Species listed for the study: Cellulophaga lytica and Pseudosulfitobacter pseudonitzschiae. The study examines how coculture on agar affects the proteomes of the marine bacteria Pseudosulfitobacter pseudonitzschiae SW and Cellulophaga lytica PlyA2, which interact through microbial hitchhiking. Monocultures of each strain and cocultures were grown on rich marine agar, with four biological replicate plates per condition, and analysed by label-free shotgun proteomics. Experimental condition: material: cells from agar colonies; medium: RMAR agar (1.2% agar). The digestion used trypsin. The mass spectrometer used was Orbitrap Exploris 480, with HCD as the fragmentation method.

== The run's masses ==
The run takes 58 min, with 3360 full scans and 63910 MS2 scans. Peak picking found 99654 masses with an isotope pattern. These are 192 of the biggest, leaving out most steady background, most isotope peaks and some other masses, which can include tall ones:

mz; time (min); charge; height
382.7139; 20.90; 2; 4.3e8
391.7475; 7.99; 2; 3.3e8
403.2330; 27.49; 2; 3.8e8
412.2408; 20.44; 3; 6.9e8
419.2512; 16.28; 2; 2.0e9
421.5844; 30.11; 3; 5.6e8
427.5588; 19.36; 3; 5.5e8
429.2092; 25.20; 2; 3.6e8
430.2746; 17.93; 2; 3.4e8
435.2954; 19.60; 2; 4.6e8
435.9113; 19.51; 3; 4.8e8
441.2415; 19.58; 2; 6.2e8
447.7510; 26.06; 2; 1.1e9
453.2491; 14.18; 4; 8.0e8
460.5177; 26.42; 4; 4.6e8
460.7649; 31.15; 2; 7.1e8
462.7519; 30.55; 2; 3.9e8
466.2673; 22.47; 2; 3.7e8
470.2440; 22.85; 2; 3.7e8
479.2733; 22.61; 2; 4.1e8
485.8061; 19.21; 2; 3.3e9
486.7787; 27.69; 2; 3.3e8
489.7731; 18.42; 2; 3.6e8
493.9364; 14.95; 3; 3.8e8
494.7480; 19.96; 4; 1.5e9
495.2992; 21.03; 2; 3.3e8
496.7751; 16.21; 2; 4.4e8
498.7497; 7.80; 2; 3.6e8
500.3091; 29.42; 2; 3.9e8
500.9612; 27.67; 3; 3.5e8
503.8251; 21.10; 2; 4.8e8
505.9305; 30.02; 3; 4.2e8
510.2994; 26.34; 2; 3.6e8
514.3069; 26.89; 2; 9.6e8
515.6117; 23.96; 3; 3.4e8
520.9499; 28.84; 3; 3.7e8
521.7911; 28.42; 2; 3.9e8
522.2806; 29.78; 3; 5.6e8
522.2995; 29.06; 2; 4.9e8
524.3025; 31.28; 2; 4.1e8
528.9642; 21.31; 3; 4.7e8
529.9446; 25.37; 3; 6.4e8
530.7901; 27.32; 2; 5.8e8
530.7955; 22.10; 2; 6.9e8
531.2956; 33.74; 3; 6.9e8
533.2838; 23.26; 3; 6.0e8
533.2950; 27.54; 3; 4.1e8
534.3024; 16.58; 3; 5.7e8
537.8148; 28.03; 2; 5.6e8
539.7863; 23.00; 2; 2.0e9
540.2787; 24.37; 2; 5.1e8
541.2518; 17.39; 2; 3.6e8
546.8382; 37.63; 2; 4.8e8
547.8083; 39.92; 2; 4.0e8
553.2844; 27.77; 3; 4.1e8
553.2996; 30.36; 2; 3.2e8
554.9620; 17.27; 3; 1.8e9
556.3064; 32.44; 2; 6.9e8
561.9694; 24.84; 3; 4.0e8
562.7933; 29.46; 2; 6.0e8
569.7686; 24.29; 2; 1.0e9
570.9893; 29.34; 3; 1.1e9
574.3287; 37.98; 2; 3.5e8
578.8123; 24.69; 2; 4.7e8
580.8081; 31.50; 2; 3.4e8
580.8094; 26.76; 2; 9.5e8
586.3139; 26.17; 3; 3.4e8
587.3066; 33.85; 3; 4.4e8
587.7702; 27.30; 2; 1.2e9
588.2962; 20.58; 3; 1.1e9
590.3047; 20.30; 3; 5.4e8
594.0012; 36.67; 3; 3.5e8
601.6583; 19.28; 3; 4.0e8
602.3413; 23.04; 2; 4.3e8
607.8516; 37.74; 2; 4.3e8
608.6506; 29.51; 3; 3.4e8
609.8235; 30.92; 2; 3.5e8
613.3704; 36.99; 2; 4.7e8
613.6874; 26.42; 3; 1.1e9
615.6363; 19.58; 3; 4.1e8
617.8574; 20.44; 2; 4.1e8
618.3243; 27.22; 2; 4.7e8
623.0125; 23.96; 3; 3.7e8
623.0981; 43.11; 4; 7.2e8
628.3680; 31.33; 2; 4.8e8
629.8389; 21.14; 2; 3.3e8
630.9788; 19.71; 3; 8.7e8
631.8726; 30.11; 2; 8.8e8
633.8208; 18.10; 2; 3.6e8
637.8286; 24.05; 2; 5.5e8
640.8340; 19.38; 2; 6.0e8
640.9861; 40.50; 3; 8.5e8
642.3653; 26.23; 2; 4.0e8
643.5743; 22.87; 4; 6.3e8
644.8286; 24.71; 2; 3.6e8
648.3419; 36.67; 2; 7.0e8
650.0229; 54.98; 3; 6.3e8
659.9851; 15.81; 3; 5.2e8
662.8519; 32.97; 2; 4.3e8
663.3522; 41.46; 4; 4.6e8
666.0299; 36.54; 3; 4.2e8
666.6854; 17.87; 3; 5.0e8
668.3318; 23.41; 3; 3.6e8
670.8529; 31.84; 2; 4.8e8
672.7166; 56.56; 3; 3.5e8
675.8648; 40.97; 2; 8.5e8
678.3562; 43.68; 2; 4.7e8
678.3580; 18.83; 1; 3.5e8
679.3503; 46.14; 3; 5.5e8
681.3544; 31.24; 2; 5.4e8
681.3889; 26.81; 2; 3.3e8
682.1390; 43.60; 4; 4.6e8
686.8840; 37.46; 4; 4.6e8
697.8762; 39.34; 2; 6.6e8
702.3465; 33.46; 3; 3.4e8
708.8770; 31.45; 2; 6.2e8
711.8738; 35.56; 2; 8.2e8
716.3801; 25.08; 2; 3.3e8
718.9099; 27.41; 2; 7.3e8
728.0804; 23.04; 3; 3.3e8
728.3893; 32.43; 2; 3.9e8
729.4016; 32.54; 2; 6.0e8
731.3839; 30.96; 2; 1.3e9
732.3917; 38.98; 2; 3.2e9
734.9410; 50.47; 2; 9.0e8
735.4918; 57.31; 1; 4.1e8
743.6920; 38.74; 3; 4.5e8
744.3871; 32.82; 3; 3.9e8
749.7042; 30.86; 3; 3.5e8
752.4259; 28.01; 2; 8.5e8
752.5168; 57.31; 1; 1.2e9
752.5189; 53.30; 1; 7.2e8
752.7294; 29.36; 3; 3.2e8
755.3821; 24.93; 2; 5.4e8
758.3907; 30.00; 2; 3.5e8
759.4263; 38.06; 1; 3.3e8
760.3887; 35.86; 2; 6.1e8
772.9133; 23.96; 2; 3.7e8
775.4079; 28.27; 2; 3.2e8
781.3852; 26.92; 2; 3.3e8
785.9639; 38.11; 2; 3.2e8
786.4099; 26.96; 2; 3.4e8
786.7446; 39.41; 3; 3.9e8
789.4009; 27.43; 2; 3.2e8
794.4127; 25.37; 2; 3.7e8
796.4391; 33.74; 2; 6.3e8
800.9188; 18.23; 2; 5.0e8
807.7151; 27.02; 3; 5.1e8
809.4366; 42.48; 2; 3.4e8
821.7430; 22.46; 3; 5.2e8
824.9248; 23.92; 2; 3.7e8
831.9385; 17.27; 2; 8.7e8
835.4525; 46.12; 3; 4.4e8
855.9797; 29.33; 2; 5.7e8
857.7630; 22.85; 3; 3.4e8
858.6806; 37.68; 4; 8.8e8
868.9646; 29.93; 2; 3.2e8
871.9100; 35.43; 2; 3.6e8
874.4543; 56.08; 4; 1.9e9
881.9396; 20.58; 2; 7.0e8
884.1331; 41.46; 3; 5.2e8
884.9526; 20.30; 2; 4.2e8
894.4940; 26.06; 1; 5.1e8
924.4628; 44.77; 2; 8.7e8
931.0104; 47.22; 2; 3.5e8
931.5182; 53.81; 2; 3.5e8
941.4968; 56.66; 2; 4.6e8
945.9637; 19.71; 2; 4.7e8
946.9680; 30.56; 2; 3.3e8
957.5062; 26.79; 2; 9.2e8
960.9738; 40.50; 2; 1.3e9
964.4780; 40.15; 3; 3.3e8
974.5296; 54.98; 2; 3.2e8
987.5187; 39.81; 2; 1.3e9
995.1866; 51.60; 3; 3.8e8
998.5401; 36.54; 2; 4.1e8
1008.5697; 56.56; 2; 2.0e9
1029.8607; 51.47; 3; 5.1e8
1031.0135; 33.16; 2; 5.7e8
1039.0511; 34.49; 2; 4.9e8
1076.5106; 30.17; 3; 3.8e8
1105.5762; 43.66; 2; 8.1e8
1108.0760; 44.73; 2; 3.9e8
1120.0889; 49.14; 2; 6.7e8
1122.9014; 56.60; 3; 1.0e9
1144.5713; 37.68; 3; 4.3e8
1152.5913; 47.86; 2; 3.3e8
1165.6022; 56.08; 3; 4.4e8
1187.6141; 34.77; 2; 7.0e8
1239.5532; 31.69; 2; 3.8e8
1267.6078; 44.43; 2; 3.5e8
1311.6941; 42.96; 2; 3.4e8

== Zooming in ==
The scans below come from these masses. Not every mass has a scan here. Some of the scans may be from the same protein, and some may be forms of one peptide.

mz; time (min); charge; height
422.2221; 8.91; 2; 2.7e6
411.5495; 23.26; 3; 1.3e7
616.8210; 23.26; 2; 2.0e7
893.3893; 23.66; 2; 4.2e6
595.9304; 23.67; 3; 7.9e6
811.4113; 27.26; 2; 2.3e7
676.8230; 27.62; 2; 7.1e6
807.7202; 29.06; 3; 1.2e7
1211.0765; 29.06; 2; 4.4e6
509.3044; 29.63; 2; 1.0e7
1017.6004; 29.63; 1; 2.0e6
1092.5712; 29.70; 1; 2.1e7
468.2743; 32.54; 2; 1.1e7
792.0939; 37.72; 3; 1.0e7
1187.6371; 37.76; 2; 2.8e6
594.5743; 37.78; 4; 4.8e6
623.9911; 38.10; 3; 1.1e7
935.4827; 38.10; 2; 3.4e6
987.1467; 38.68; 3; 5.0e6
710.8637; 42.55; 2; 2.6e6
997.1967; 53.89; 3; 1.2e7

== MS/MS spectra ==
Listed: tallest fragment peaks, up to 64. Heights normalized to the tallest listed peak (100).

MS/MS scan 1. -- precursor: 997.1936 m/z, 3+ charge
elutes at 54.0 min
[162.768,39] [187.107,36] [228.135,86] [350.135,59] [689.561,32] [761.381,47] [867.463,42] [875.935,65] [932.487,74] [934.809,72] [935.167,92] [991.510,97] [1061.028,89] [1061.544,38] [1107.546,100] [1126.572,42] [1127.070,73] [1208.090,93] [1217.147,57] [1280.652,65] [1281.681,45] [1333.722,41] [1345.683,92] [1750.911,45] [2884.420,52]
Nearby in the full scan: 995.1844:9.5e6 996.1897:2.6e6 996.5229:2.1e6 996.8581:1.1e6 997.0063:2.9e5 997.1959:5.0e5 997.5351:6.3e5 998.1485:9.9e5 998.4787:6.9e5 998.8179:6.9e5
First choice: not identified

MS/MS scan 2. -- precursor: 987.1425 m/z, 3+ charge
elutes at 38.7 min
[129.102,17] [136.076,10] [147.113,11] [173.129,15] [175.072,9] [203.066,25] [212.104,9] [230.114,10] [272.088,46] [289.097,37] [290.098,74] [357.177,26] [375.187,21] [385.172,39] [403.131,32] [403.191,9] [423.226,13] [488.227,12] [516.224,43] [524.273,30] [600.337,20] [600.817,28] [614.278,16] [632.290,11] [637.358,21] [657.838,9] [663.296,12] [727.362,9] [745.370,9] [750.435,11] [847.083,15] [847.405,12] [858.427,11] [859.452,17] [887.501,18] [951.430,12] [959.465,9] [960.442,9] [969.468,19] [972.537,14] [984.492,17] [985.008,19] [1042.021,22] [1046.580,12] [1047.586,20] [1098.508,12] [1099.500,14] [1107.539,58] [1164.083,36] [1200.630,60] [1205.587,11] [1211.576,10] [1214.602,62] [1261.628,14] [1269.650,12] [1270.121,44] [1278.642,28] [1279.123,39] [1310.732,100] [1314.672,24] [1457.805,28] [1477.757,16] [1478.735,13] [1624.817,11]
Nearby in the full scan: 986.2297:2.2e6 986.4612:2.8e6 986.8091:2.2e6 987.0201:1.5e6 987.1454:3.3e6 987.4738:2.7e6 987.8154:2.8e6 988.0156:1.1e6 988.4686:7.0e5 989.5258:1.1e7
First choice: SDSIQTLMDTNKFYNPSEHLLTFEK as its M+1 isotope (prob. 0.90)
Ions assigned:
147.113 → y1
423.226 → y3
524.273 → y4
637.358 → y5
750.435 → y6
887.501 → y7
1200.630 → y10
600.817 → y10²⁺
1314.672 → y11
657.838 → y11²⁺
1477.757 → y12
1624.817 → y13
984.492 → y16²⁺
1042.021 → y17²⁺
1107.539 → y18²⁺
1164.083 → y19²⁺
1214.602 → y20²⁺
1278.642 → y21²⁺
203.066 → b2
290.098 → b3
632.290 → b6
745.370 → b7
129.102 → y1-H2O
1205.587 → y20-H2O²⁺
1270.121 → y21-NH3²⁺
272.088 → b3-H2O
385.172 → b4-H2O
614.278 → b6-H2O
727.362 → b7-H2O
175.072 → a2
212.104 → internal-NP
230.114 → internal-QT
136.076 → immonium Y

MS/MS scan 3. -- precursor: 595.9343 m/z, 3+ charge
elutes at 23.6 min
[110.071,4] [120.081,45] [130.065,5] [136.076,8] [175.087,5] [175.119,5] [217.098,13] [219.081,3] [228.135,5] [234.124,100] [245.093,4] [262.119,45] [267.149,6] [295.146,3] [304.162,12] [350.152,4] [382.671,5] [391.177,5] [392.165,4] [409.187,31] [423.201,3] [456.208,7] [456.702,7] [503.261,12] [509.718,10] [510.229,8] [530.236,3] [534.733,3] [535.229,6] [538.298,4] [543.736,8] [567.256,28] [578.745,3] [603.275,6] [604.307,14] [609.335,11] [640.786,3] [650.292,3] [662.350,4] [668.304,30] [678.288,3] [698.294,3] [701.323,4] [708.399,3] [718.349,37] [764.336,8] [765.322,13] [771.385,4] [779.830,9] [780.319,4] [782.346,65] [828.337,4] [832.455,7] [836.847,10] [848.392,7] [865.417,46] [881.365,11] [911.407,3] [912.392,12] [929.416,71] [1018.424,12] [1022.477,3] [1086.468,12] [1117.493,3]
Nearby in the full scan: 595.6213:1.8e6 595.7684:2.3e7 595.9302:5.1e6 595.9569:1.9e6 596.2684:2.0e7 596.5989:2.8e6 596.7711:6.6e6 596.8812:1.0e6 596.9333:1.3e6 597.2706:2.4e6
First choice: INYDYVHYDSPDER (prob. 0.90)
Ions assigned:
175.119 → y1
304.162 → y2
603.275 → y5
881.365 → y7
1018.424 → y8
509.718 → y8²⁺
1117.493 → y9
640.786 → y10²⁺
698.294 → y11²⁺
779.830 → y12²⁺
836.847 → y13²⁺
228.135 → b2
828.337 → y13-NH3²⁺
110.071 → immonium H
136.076 → immonium Y

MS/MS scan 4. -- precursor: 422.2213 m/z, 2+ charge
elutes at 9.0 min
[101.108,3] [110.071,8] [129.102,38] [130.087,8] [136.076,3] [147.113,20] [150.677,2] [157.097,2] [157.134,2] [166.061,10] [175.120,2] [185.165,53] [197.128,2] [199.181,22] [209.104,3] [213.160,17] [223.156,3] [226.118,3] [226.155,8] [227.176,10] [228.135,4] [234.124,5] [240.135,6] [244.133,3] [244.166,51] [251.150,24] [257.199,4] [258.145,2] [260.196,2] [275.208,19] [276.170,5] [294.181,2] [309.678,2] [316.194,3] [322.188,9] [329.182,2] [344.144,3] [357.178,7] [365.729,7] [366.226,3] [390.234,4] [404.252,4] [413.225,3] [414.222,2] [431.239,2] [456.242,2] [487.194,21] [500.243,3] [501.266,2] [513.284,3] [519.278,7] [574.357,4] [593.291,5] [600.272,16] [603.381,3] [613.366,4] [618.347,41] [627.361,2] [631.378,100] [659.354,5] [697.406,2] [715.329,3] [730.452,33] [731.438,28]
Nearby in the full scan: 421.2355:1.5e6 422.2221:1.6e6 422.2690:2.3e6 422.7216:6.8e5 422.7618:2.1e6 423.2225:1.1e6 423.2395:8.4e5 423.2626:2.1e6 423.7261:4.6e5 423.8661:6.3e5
First choice: IHAYDPK (prob. 0.55)
Ions assigned:
147.113 → y1
244.166 → y2
593.291 → y5
251.150 → b2
322.188 → b3
600.272 → b5
129.102 → y1-H2O
130.087 → y1-NH3
226.155 → y2-H2O
234.124 → b4-H2O²⁺
223.156 → a2
487.194 → internal-HAYD
101.108 → immonium K
110.071 → immonium H
136.076 → immonium Y

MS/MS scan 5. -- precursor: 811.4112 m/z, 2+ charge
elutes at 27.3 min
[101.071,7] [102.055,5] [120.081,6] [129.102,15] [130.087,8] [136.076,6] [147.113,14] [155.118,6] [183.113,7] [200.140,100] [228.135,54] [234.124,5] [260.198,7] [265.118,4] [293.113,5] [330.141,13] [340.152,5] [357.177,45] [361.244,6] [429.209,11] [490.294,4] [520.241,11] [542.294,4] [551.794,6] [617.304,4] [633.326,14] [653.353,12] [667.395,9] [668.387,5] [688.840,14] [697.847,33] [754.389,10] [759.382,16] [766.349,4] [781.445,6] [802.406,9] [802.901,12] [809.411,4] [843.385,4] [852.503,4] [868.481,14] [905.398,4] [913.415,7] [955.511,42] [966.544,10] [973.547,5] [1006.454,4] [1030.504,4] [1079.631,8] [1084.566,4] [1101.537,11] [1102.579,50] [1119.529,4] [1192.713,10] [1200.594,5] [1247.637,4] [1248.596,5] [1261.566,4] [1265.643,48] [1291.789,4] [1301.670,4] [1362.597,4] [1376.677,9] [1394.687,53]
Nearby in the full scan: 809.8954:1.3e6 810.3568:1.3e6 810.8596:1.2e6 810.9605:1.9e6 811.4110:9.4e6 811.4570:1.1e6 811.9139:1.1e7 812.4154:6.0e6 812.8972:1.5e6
First choice: NIEYFSSKYETLK (prob. 0.99)
Ions assigned:
147.113 → y1
260.198 → y2
361.244 → y3
653.353 → y5
781.445 → y6
868.481 → y7
955.511 → y8
1102.579 → y9
551.794 → y9²⁺
1265.643 → y10
633.326 → y10²⁺
1394.687 → y11
697.847 → y11²⁺
754.389 → y12²⁺
228.135 → b2
357.177 → b3
520.241 → b4
1261.566 → b10
129.102 → y1-H2O
130.087 → y1-NH3
1084.566 → y9-H2O
1247.637 → y10-H2O
1376.677 → y11-H2O
688.840 → y11-H2O²⁺
340.152 → b3-NH3
200.140 → a2
802.406 → parent-H2O²⁺
802.901 → parent-NH3²⁺
265.118 → internal-EY-CO
293.113 → internal-EY
102.055 → immonium E
120.081 → immonium F
136.076 → immonium Y

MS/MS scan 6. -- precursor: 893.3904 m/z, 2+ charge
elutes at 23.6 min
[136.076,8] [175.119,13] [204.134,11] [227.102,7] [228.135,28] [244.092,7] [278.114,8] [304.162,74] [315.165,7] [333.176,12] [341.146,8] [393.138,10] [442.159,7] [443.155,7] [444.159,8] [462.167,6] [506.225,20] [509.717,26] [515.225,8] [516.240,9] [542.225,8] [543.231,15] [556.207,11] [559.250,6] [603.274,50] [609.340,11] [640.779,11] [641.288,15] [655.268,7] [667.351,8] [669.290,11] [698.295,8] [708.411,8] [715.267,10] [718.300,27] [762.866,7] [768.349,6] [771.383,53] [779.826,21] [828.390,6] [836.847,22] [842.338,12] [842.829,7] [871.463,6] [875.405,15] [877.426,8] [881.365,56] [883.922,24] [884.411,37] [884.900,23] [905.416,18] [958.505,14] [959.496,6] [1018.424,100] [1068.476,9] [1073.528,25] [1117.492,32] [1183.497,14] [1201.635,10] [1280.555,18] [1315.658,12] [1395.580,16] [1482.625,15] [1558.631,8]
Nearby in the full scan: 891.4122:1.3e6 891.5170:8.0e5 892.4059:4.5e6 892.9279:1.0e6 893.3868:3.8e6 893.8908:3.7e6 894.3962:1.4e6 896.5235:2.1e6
Same neutral mass as scan 3, in a different charge state and at about the same time. The peaks in common include that scan's y7, y8, y8²⁺, y9, y10²⁺, y11²⁺, y12²⁺ and y13²⁺.
First choice: INYDYVHYDSPDER (prob. 0.99)
Ions assigned:
175.119 → y1
304.162 → y2
516.240 → y4
603.274 → y5
718.300 → y6
881.365 → y7
1018.424 → y8
509.717 → y8²⁺
1117.492 → y9
559.250 → y9²⁺
1280.555 → y10
640.779 → y10²⁺
1395.580 → y11
698.295 → y11²⁺
779.826 → y12²⁺
836.847 → y13²⁺
228.135 → b2
506.225 → b4
669.290 → b5
905.416 → b7
1068.476 → b8
1183.497 → b9
1482.625 → b12
877.426 → a7
278.114 → internal-NY
393.138 → internal-NYD
442.159 → internal-YDY
515.225 → internal-DYVH
556.207 → internal-NYDY
136.076 → immonium Y

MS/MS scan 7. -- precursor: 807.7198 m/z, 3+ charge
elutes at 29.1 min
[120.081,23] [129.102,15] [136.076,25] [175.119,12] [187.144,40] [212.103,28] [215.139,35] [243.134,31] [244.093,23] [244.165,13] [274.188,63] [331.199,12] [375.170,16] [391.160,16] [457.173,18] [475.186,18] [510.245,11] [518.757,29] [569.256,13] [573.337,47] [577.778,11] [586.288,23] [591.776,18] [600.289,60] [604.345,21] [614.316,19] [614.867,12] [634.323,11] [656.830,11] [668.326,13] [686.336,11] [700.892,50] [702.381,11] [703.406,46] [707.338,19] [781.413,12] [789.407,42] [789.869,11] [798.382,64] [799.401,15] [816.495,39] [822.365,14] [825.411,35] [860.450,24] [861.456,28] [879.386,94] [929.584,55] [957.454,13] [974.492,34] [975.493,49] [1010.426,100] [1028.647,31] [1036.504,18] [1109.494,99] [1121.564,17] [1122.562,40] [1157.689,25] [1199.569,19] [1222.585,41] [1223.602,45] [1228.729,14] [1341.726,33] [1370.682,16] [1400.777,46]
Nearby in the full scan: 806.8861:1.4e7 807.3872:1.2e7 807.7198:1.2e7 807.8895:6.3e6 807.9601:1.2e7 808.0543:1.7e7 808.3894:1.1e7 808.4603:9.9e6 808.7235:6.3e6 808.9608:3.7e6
First choice: IEEKNPNPNYIVMGDFNDSPK (prob. 0.99)
Ions assigned:
244.165 → y2
331.199 → y3
707.338 → y6
822.365 → y7
879.386 → y8
1010.426 → y9
1109.494 → y10
1222.585 → y11
243.134 → b2
614.316 → b5
825.411 → b7
1036.504 → b9
518.757 → b9²⁺
1199.569 → b10
600.289 → b10²⁺
656.830 → b11²⁺
129.102 → y1-H2O
789.869 → y14-H2O²⁺
510.245 → b9-NH3²⁺
591.776 → b10-NH3²⁺
215.139 → a2
375.170 → internal-PNY
120.081 → immonium F
136.076 → immonium Y
Probable second peptide in the scan: QDFTFNASEPSTLR, 2+, precursor 806.89. Ions: y1 175.119, b2 244.093, b3 391.160, y5 573.337, y6 702.381, y7 789.407, y8 860.450, y9 974.492, y10 1121.564

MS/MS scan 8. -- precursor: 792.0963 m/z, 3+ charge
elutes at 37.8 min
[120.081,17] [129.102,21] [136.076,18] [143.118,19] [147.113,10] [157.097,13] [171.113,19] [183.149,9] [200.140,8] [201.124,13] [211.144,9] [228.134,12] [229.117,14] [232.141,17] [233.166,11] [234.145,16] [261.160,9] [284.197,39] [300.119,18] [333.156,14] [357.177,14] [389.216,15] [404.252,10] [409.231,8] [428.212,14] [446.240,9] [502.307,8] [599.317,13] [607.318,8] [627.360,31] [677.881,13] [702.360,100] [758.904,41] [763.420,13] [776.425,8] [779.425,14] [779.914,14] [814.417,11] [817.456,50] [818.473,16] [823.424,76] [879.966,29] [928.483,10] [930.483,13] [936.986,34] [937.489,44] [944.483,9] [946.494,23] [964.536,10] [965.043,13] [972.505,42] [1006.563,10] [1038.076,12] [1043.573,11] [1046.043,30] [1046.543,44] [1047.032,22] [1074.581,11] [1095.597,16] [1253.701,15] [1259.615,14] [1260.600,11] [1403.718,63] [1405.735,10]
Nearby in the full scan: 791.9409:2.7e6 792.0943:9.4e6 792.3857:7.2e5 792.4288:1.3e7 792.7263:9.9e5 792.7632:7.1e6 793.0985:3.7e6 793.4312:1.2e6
First choice: SPDFEELKLQLKEPIIFDGR (prob. 0.90)
Ions assigned:
232.141 → y2
607.318 → y5
817.456 → y7
409.231 → y7²⁺
946.494 → y8
1074.581 → y9
964.536 → y16²⁺
1038.076 → y17²⁺
1095.597 → y18²⁺
300.119 → b3
779.425 → b13²⁺
928.483 → y8-H2O
157.097 → a2
120.081 → immonium F
965.043 → y16²⁺ 13C

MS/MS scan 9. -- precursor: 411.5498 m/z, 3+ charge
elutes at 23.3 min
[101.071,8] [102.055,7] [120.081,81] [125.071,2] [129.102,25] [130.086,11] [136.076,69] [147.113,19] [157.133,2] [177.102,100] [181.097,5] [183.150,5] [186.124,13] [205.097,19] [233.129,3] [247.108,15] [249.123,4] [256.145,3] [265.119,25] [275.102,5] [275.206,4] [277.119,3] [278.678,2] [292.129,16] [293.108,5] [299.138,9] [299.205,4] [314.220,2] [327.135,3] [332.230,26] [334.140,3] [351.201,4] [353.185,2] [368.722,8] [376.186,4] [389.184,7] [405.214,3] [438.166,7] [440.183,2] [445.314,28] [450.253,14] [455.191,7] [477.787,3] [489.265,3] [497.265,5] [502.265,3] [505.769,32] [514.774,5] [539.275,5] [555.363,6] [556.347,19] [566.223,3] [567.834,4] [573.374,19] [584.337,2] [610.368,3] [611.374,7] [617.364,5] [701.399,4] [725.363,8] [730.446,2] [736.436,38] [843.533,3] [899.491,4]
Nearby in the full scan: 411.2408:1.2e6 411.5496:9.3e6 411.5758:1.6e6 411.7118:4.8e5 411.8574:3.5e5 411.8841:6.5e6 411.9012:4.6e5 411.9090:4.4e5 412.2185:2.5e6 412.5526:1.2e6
First choice: GFEYYQIGKK (prob. 0.99)
Ions assigned:
147.113 → y1
275.206 → y2
332.230 → y3
445.314 → y4
573.374 → y5
736.436 → y6
368.722 → y6²⁺
899.491 → y7
450.253 → y7²⁺
514.774 → y8²⁺
205.097 → b2
334.140 → b3
129.102 → y1-H2O
130.086 → y1-NH3
314.220 → y3-H2O
556.347 → y5-NH3
278.678 → y5-NH3²⁺
505.769 → y8-H2O²⁺
177.102 → a2
186.124 → internal-GK
249.123 → internal-FE-CO
277.119 → internal-FE
292.129 → internal-YQ
299.138 → internal-YY-CO
327.135 → internal-YY
405.214 → internal-YQI
440.183 → internal-FEY
455.191 → internal-YYQ
101.071 → immonium Q
102.055 → immonium E
120.081 → immonium F
136.076 → immonium Y

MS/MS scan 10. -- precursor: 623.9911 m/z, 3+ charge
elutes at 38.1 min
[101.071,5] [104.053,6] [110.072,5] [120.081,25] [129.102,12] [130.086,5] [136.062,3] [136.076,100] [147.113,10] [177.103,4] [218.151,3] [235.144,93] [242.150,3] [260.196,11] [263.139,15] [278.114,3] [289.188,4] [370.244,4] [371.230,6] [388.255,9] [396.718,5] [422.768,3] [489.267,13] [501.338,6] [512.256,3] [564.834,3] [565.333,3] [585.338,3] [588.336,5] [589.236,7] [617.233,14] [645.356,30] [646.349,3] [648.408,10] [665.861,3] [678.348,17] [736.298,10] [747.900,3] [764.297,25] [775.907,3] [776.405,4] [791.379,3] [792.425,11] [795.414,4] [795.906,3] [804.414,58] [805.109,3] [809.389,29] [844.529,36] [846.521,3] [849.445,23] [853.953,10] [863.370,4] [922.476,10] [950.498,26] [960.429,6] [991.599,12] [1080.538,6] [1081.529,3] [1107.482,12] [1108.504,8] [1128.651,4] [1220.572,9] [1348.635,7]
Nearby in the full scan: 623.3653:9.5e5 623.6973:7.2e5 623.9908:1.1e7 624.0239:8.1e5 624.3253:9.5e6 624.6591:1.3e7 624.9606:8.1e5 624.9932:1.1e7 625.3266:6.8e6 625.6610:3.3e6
First choice: YVGGYSDHFPVFIQLK (prob. 0.99)
Ions assigned:
147.113 → y1
260.196 → y2
388.255 → y3
501.338 → y4
648.408 → y5
844.529 → y7
422.768 → y7²⁺
991.599 → y8
1128.651 → y9
564.834 → y9²⁺
665.861 → y11²⁺
775.907 → y13²⁺
804.414 → y14²⁺
853.953 → y15²⁺
263.139 → b2
129.102 → y1-H2O
130.086 → y1-NH3
370.244 → y3-H2O
371.230 → y3-NH3
795.414 → y14-H2O²⁺
795.906 → y14-NH3²⁺
235.144 → a2
242.150 → internal-IQ
278.114 → internal-GGY
585.338 → internal-PVFIQ
101.071 → immonium Q
110.072 → immonium H
120.081 → immonium F
136.076 → immonium Y
565.333 → y9²⁺ 13C
776.405 → y13²⁺ 13C

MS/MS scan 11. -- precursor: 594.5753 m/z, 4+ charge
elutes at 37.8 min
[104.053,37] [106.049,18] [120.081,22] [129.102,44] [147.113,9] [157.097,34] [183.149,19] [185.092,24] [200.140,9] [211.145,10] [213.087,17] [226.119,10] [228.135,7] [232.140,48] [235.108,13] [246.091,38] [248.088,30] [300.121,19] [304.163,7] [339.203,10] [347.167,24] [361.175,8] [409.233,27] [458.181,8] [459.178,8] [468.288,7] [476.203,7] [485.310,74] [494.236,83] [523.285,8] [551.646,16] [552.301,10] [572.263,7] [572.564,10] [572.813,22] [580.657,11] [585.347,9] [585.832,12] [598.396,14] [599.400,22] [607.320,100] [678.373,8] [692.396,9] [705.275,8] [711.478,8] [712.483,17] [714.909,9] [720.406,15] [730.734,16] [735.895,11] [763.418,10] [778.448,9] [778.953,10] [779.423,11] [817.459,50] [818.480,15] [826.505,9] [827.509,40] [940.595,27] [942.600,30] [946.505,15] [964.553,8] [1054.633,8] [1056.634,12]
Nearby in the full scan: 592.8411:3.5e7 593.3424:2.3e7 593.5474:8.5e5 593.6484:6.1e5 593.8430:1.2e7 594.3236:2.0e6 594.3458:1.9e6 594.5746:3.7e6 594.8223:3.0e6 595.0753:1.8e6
First choice: SPDFEELKLQLKEPIIFDGR as its M+1 isotope (prob. 0.99)
Ions assigned:
232.140 → y2
347.167 → y3
494.236 → y4
607.320 → y5
304.163 → y5²⁺
720.406 → y6
817.459 → y7
409.233 → y7²⁺
946.505 → y8
714.909 → y12²⁺
778.953 → y13²⁺
964.553 → y16²⁺
692.396 → y17³⁺
730.734 → y18³⁺
572.564 → y19⁴⁺
185.092 → b2
300.121 → b3
705.275 → b6
779.423 → b13²⁺
552.301 → b14³⁺
585.347 → y10-H2O²⁺
585.832 → y10-NH3²⁺
826.505 → y14-H2O²⁺
157.097 → a2
183.149 → internal-PI-CO
211.145 → internal-PI
213.087 → internal-PD
120.081 → immonium F
572.813 → y19⁴⁺ 13C

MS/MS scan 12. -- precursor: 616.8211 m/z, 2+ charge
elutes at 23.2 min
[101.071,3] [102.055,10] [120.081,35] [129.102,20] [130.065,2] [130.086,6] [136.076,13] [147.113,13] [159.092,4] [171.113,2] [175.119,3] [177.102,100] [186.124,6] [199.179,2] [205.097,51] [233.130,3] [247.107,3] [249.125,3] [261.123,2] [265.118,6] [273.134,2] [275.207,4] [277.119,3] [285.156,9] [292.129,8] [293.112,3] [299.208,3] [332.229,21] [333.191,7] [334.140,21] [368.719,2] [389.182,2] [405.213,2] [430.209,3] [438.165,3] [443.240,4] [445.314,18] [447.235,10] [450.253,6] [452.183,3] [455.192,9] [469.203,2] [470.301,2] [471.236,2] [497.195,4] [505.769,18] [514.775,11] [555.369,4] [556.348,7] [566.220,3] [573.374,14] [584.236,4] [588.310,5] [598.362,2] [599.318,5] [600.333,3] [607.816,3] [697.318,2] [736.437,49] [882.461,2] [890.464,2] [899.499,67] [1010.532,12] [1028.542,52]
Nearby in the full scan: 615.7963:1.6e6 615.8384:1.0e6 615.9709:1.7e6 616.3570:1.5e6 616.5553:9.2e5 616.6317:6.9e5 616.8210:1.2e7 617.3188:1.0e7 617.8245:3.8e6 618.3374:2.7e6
Same neutral mass as scan 9, at another charge and at about the same time. The peaks in common include that scan's y3, y4, y5, y6, y6²⁺, y7, y7²⁺ and y8²⁺.
First choice: GFEYYQIGKK (prob. 0.99)
Ions assigned:
147.113 → y1
275.207 → y2
332.229 → y3
445.314 → y4
573.374 → y5
736.437 → y6
368.719 → y6²⁺
899.499 → y7
450.253 → y7²⁺
1028.542 → y8
514.775 → y8²⁺
588.310 → y9²⁺
205.097 → b2
334.140 → b3
129.102 → y1-H2O
130.086 → y1-NH3
556.348 → y5-NH3
1010.532 → y8-H2O
505.769 → y8-H2O²⁺
177.102 → a2
607.816 → parent-H2O²⁺
171.113 → internal-IG
186.124 → internal-GK
249.125 → internal-FE-CO
265.118 → internal-EY-CO
277.119 → internal-FE
292.129 → internal-YQ
293.112 → internal-EY
299.208 → internal-IGK
405.213 → internal-YQI
455.192 → internal-YYQ
584.236 → internal-EYYQ
101.071 → immonium Q
102.055 → immonium E
120.081 → immonium F
136.076 → immonium Y

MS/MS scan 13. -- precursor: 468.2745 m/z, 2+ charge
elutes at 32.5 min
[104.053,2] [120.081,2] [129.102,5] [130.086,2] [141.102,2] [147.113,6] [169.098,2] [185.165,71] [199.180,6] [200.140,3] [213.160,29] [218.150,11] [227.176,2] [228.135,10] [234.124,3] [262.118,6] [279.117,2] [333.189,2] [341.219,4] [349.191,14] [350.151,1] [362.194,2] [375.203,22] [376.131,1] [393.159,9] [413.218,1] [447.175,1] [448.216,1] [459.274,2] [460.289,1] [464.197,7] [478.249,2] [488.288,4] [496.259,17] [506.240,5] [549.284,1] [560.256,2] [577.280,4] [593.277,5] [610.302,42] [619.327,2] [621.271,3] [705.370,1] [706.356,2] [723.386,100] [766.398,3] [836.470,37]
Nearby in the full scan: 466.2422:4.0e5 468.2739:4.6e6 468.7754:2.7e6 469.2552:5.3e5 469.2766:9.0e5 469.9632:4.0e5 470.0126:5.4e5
First choice: VLINFMAK (prob. 0.99)
Ions assigned:
147.113 → y1
218.150 → y2
349.191 → y3
496.259 → y4
610.302 → y5
723.386 → y6
362.194 → y6²⁺
836.470 → y7
213.160 → b2
129.102 → y1-H2O
130.086 → y1-NH3
200.140 → y2-H2O
478.249 → y4-H2O
593.277 → y5-NH3
706.356 → y6-NH3
185.165 → a2
199.180 → internal-LI-CO
227.176 → internal-LI
228.135 → internal-IN
234.124 → internal-NF-CO
262.118 → internal-NF
279.117 → internal-FM
341.219 → internal-LIN
350.151 → internal-FMA
375.203 → internal-INF
393.159 → internal-NFM
464.197 → internal-NFMA
488.288 → internal-LINF
506.240 → internal-INFM
104.053 → immonium M
120.081 → immonium F

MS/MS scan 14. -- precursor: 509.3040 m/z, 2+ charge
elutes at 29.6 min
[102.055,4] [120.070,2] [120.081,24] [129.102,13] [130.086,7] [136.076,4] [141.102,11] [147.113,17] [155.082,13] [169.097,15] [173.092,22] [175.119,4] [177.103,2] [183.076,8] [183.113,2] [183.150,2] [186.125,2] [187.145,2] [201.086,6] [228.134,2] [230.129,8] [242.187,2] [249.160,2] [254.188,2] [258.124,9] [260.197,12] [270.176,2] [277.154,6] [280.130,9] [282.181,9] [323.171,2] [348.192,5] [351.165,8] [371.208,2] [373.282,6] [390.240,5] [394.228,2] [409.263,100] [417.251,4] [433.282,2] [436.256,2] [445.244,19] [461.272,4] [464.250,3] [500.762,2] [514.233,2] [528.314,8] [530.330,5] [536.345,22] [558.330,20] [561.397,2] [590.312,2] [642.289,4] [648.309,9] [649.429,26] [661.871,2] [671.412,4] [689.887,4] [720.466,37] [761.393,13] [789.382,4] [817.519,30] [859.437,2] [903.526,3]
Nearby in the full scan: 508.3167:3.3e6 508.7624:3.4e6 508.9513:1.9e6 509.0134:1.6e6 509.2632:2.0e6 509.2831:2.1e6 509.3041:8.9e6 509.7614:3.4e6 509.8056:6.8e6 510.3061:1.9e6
First choice: EAPAIYIIK (prob. 0.99)
Ions assigned:
147.113 → y1
260.197 → y2
373.282 → y3
536.345 → y4
649.429 → y5
720.466 → y6
817.519 → y7
409.263 → y7²⁺
201.086 → b2
129.102 → y1-H2O
130.086 → y1-NH3
242.187 → y2-H2O
183.076 → b2-H2O
280.130 → b3-H2O
351.165 → b4-H2O
464.250 → b5-H2O
102.055 → a1
173.092 → a2
141.102 → internal-AP-CO
169.097 → internal-AP
249.160 → internal-IY-CO
277.154 → internal-IY
282.181 → internal-PAI
348.192 → internal-AIY
390.240 → internal-IYI
445.244 → internal-PAIY
558.330 → internal-PAIYI
671.412 → internal-PAIYII
136.076 → immonium Y

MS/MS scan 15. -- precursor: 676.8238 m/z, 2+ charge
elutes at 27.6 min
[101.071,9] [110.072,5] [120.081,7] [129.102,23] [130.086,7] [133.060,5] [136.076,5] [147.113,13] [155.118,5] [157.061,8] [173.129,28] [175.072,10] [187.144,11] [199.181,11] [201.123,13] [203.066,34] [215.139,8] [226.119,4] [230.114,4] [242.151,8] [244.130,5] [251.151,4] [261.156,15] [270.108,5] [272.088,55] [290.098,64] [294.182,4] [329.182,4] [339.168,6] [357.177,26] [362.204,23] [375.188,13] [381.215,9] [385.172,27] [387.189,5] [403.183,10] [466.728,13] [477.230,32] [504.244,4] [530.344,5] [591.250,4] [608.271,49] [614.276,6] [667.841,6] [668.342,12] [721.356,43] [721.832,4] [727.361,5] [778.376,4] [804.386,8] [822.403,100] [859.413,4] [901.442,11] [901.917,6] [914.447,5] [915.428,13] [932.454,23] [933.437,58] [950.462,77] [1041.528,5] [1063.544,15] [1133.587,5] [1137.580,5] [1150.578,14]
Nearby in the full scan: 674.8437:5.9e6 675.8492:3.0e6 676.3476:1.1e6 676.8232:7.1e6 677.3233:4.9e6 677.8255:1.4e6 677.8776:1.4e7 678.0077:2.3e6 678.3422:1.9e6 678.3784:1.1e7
First choice: SDSIQTLMDTNK (prob. 0.99)
Ions assigned:
147.113 → y1
261.156 → y2
362.204 → y3
477.230 → y4
608.271 → y5
721.356 → y6
822.403 → y7
950.462 → y8
1063.544 → y9
1150.578 → y10
203.066 → b2
290.098 → b3
403.183 → b4
129.102 → y1-H2O
130.086 → y1-NH3
244.130 → y2-NH3
591.250 → y5-NH3
804.386 → y7-H2O
932.454 → y8-H2O
933.437 → y8-NH3
466.728 → y8-H2O²⁺
272.088 → b3-H2O
385.172 → b4-H2O
614.276 → b6-H2O
727.361 → b7-H2O
175.072 → a2
375.188 → a4
173.129 → internal-SI-CO
187.144 → internal-TL-CO
201.123 → internal-SI
215.139 → internal-TL
230.114 → internal-QT
242.151 → internal-IQ
329.182 → internal-SIQ
101.071 → immonium Q

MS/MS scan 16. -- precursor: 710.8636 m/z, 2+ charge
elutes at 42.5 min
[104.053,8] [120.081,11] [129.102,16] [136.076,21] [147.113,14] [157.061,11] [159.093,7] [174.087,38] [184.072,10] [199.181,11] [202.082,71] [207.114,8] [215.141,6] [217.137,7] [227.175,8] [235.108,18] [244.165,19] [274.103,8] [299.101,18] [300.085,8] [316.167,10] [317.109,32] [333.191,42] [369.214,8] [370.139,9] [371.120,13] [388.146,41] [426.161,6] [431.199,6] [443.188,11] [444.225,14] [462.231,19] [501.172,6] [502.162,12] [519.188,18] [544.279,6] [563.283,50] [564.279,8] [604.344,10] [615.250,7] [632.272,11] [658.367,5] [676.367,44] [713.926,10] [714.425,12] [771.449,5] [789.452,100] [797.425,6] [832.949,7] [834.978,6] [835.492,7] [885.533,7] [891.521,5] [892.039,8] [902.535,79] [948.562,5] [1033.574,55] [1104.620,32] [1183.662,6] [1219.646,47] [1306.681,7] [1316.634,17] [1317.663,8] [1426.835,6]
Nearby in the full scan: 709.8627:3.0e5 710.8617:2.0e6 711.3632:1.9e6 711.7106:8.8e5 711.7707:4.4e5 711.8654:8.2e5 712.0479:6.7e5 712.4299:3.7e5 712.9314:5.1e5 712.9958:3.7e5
First choice: NSDAMILLTEWK (prob. 0.99)
Ions assigned:
147.113 → y1
333.191 → y2
462.231 → y3
563.283 → y4
676.367 → y5
789.452 → y6
902.535 → y7
1033.574 → y8
1104.620 → y9
1219.646 → y10
1306.681 → y11
202.082 → b2
317.109 → b3
388.146 → b4
519.188 → b5
632.272 → b6
129.102 → y1-H2O
316.167 → y2-NH3
444.225 → y3-H2O
184.072 → b2-H2O
299.101 → b3-H2O
300.085 → b3-NH3
370.139 → b4-H2O
371.120 → b4-NH3
501.172 → b5-H2O
502.162 → b5-NH3
615.250 → b6-NH3
174.087 → a2
199.181 → internal-IL-CO
215.141 → internal-LT
227.175 → internal-IL
274.103 → internal-SDA
431.199 → internal-DAMI
104.053 → immonium M
159.093 → immonium W

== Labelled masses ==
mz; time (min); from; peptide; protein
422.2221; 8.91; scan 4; IHAYDPK (uncertain); UDP-glucose 6-dehydrogenase (F0R9W1), if the peptide is right
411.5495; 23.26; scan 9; GFEYYQIGKK; UDP-glucose 6-dehydrogenase (F0R9W1)
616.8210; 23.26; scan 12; GFEYYQIGKK; UDP-glucose 6-dehydrogenase (F0R9W1)
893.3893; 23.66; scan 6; INYDYVHYDSPDER; Endonuclease/exonuclease/phosphatase (F0R9R1)
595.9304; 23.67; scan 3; INYDYVHYDSPDER; Endonuclease/exonuclease/phosphatase (F0R9R1)
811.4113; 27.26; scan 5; NIEYFSSKYETLK; UDP-glucose 6-dehydrogenase (F0R9W1)
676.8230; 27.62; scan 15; SDSIQTLMDTNK; Endonuclease/exonuclease/phosphatase (F0R9R1)
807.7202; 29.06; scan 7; IEEKNPNPNYIVMGDFNDSPK; Endonuclease/exonuclease/phosphatase (F0R9R1)
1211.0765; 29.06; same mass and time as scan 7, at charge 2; IEEKNPNPNYIVMGDFNDSPK; Endonuclease/exonuclease/phosphatase (F0R9R1)
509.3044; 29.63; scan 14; EAPAIYIIK; UDP-glucose 6-dehydrogenase (F0R9W1)
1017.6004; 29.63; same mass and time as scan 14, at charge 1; EAPAIYIIK; UDP-glucose 6-dehydrogenase (F0R9W1)
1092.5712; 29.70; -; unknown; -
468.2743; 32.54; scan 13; VLINFMAK; Endonuclease/exonuclease/phosphatase (F0R9R1)
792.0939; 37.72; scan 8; SPDFEELKLQLKEPIIFDGR; UDP-glucose 6-dehydrogenase (F0R9W1)
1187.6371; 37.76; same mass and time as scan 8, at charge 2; SPDFEELKLQLKEPIIFDGR; UDP-glucose 6-dehydrogenase (F0R9W1)
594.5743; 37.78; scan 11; SPDFEELKLQLKEPIIFDGR as its M+1 isotope; UDP-glucose 6-dehydrogenase (F0R9W1)
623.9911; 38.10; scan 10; YVGGYSDHFPVFIQLK; Endonuclease/exonuclease/phosphatase (F0R9R1)
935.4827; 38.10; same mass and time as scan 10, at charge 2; YVGGYSDHFPVFIQLK; Endonuclease/exonuclease/phosphatase (F0R9R1)
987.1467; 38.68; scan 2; SDSIQTLMDTNKFYNPSEHLLTFEK as its M+1 isotope; Endonuclease/exonuclease/phosphatase (F0R9R1)
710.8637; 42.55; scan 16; NSDAMILLTEWK; UDP-glucose 6-dehydrogenase (F0R9W1)
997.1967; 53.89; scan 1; unknown; -

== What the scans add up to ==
- Scans 2, 3, 6, 7, 10, 13 and 15: 6 peptides of Endonuclease/exonuclease/phosphatase (Celly_1569, F0R9R1). These scans cover residues 88-101, 178-231 and 293-308 of its 311 residues.
- Scans 5, 8, 9, 11, 12, 14 and 16: 5 peptides of UDP-glucose 6-dehydrogenase (Celly_2639, F0R9W1). These scans cover residues 336-344, 374-398, 402-421 and 433-442 of its 444 residues. Scan 4 may belong here too.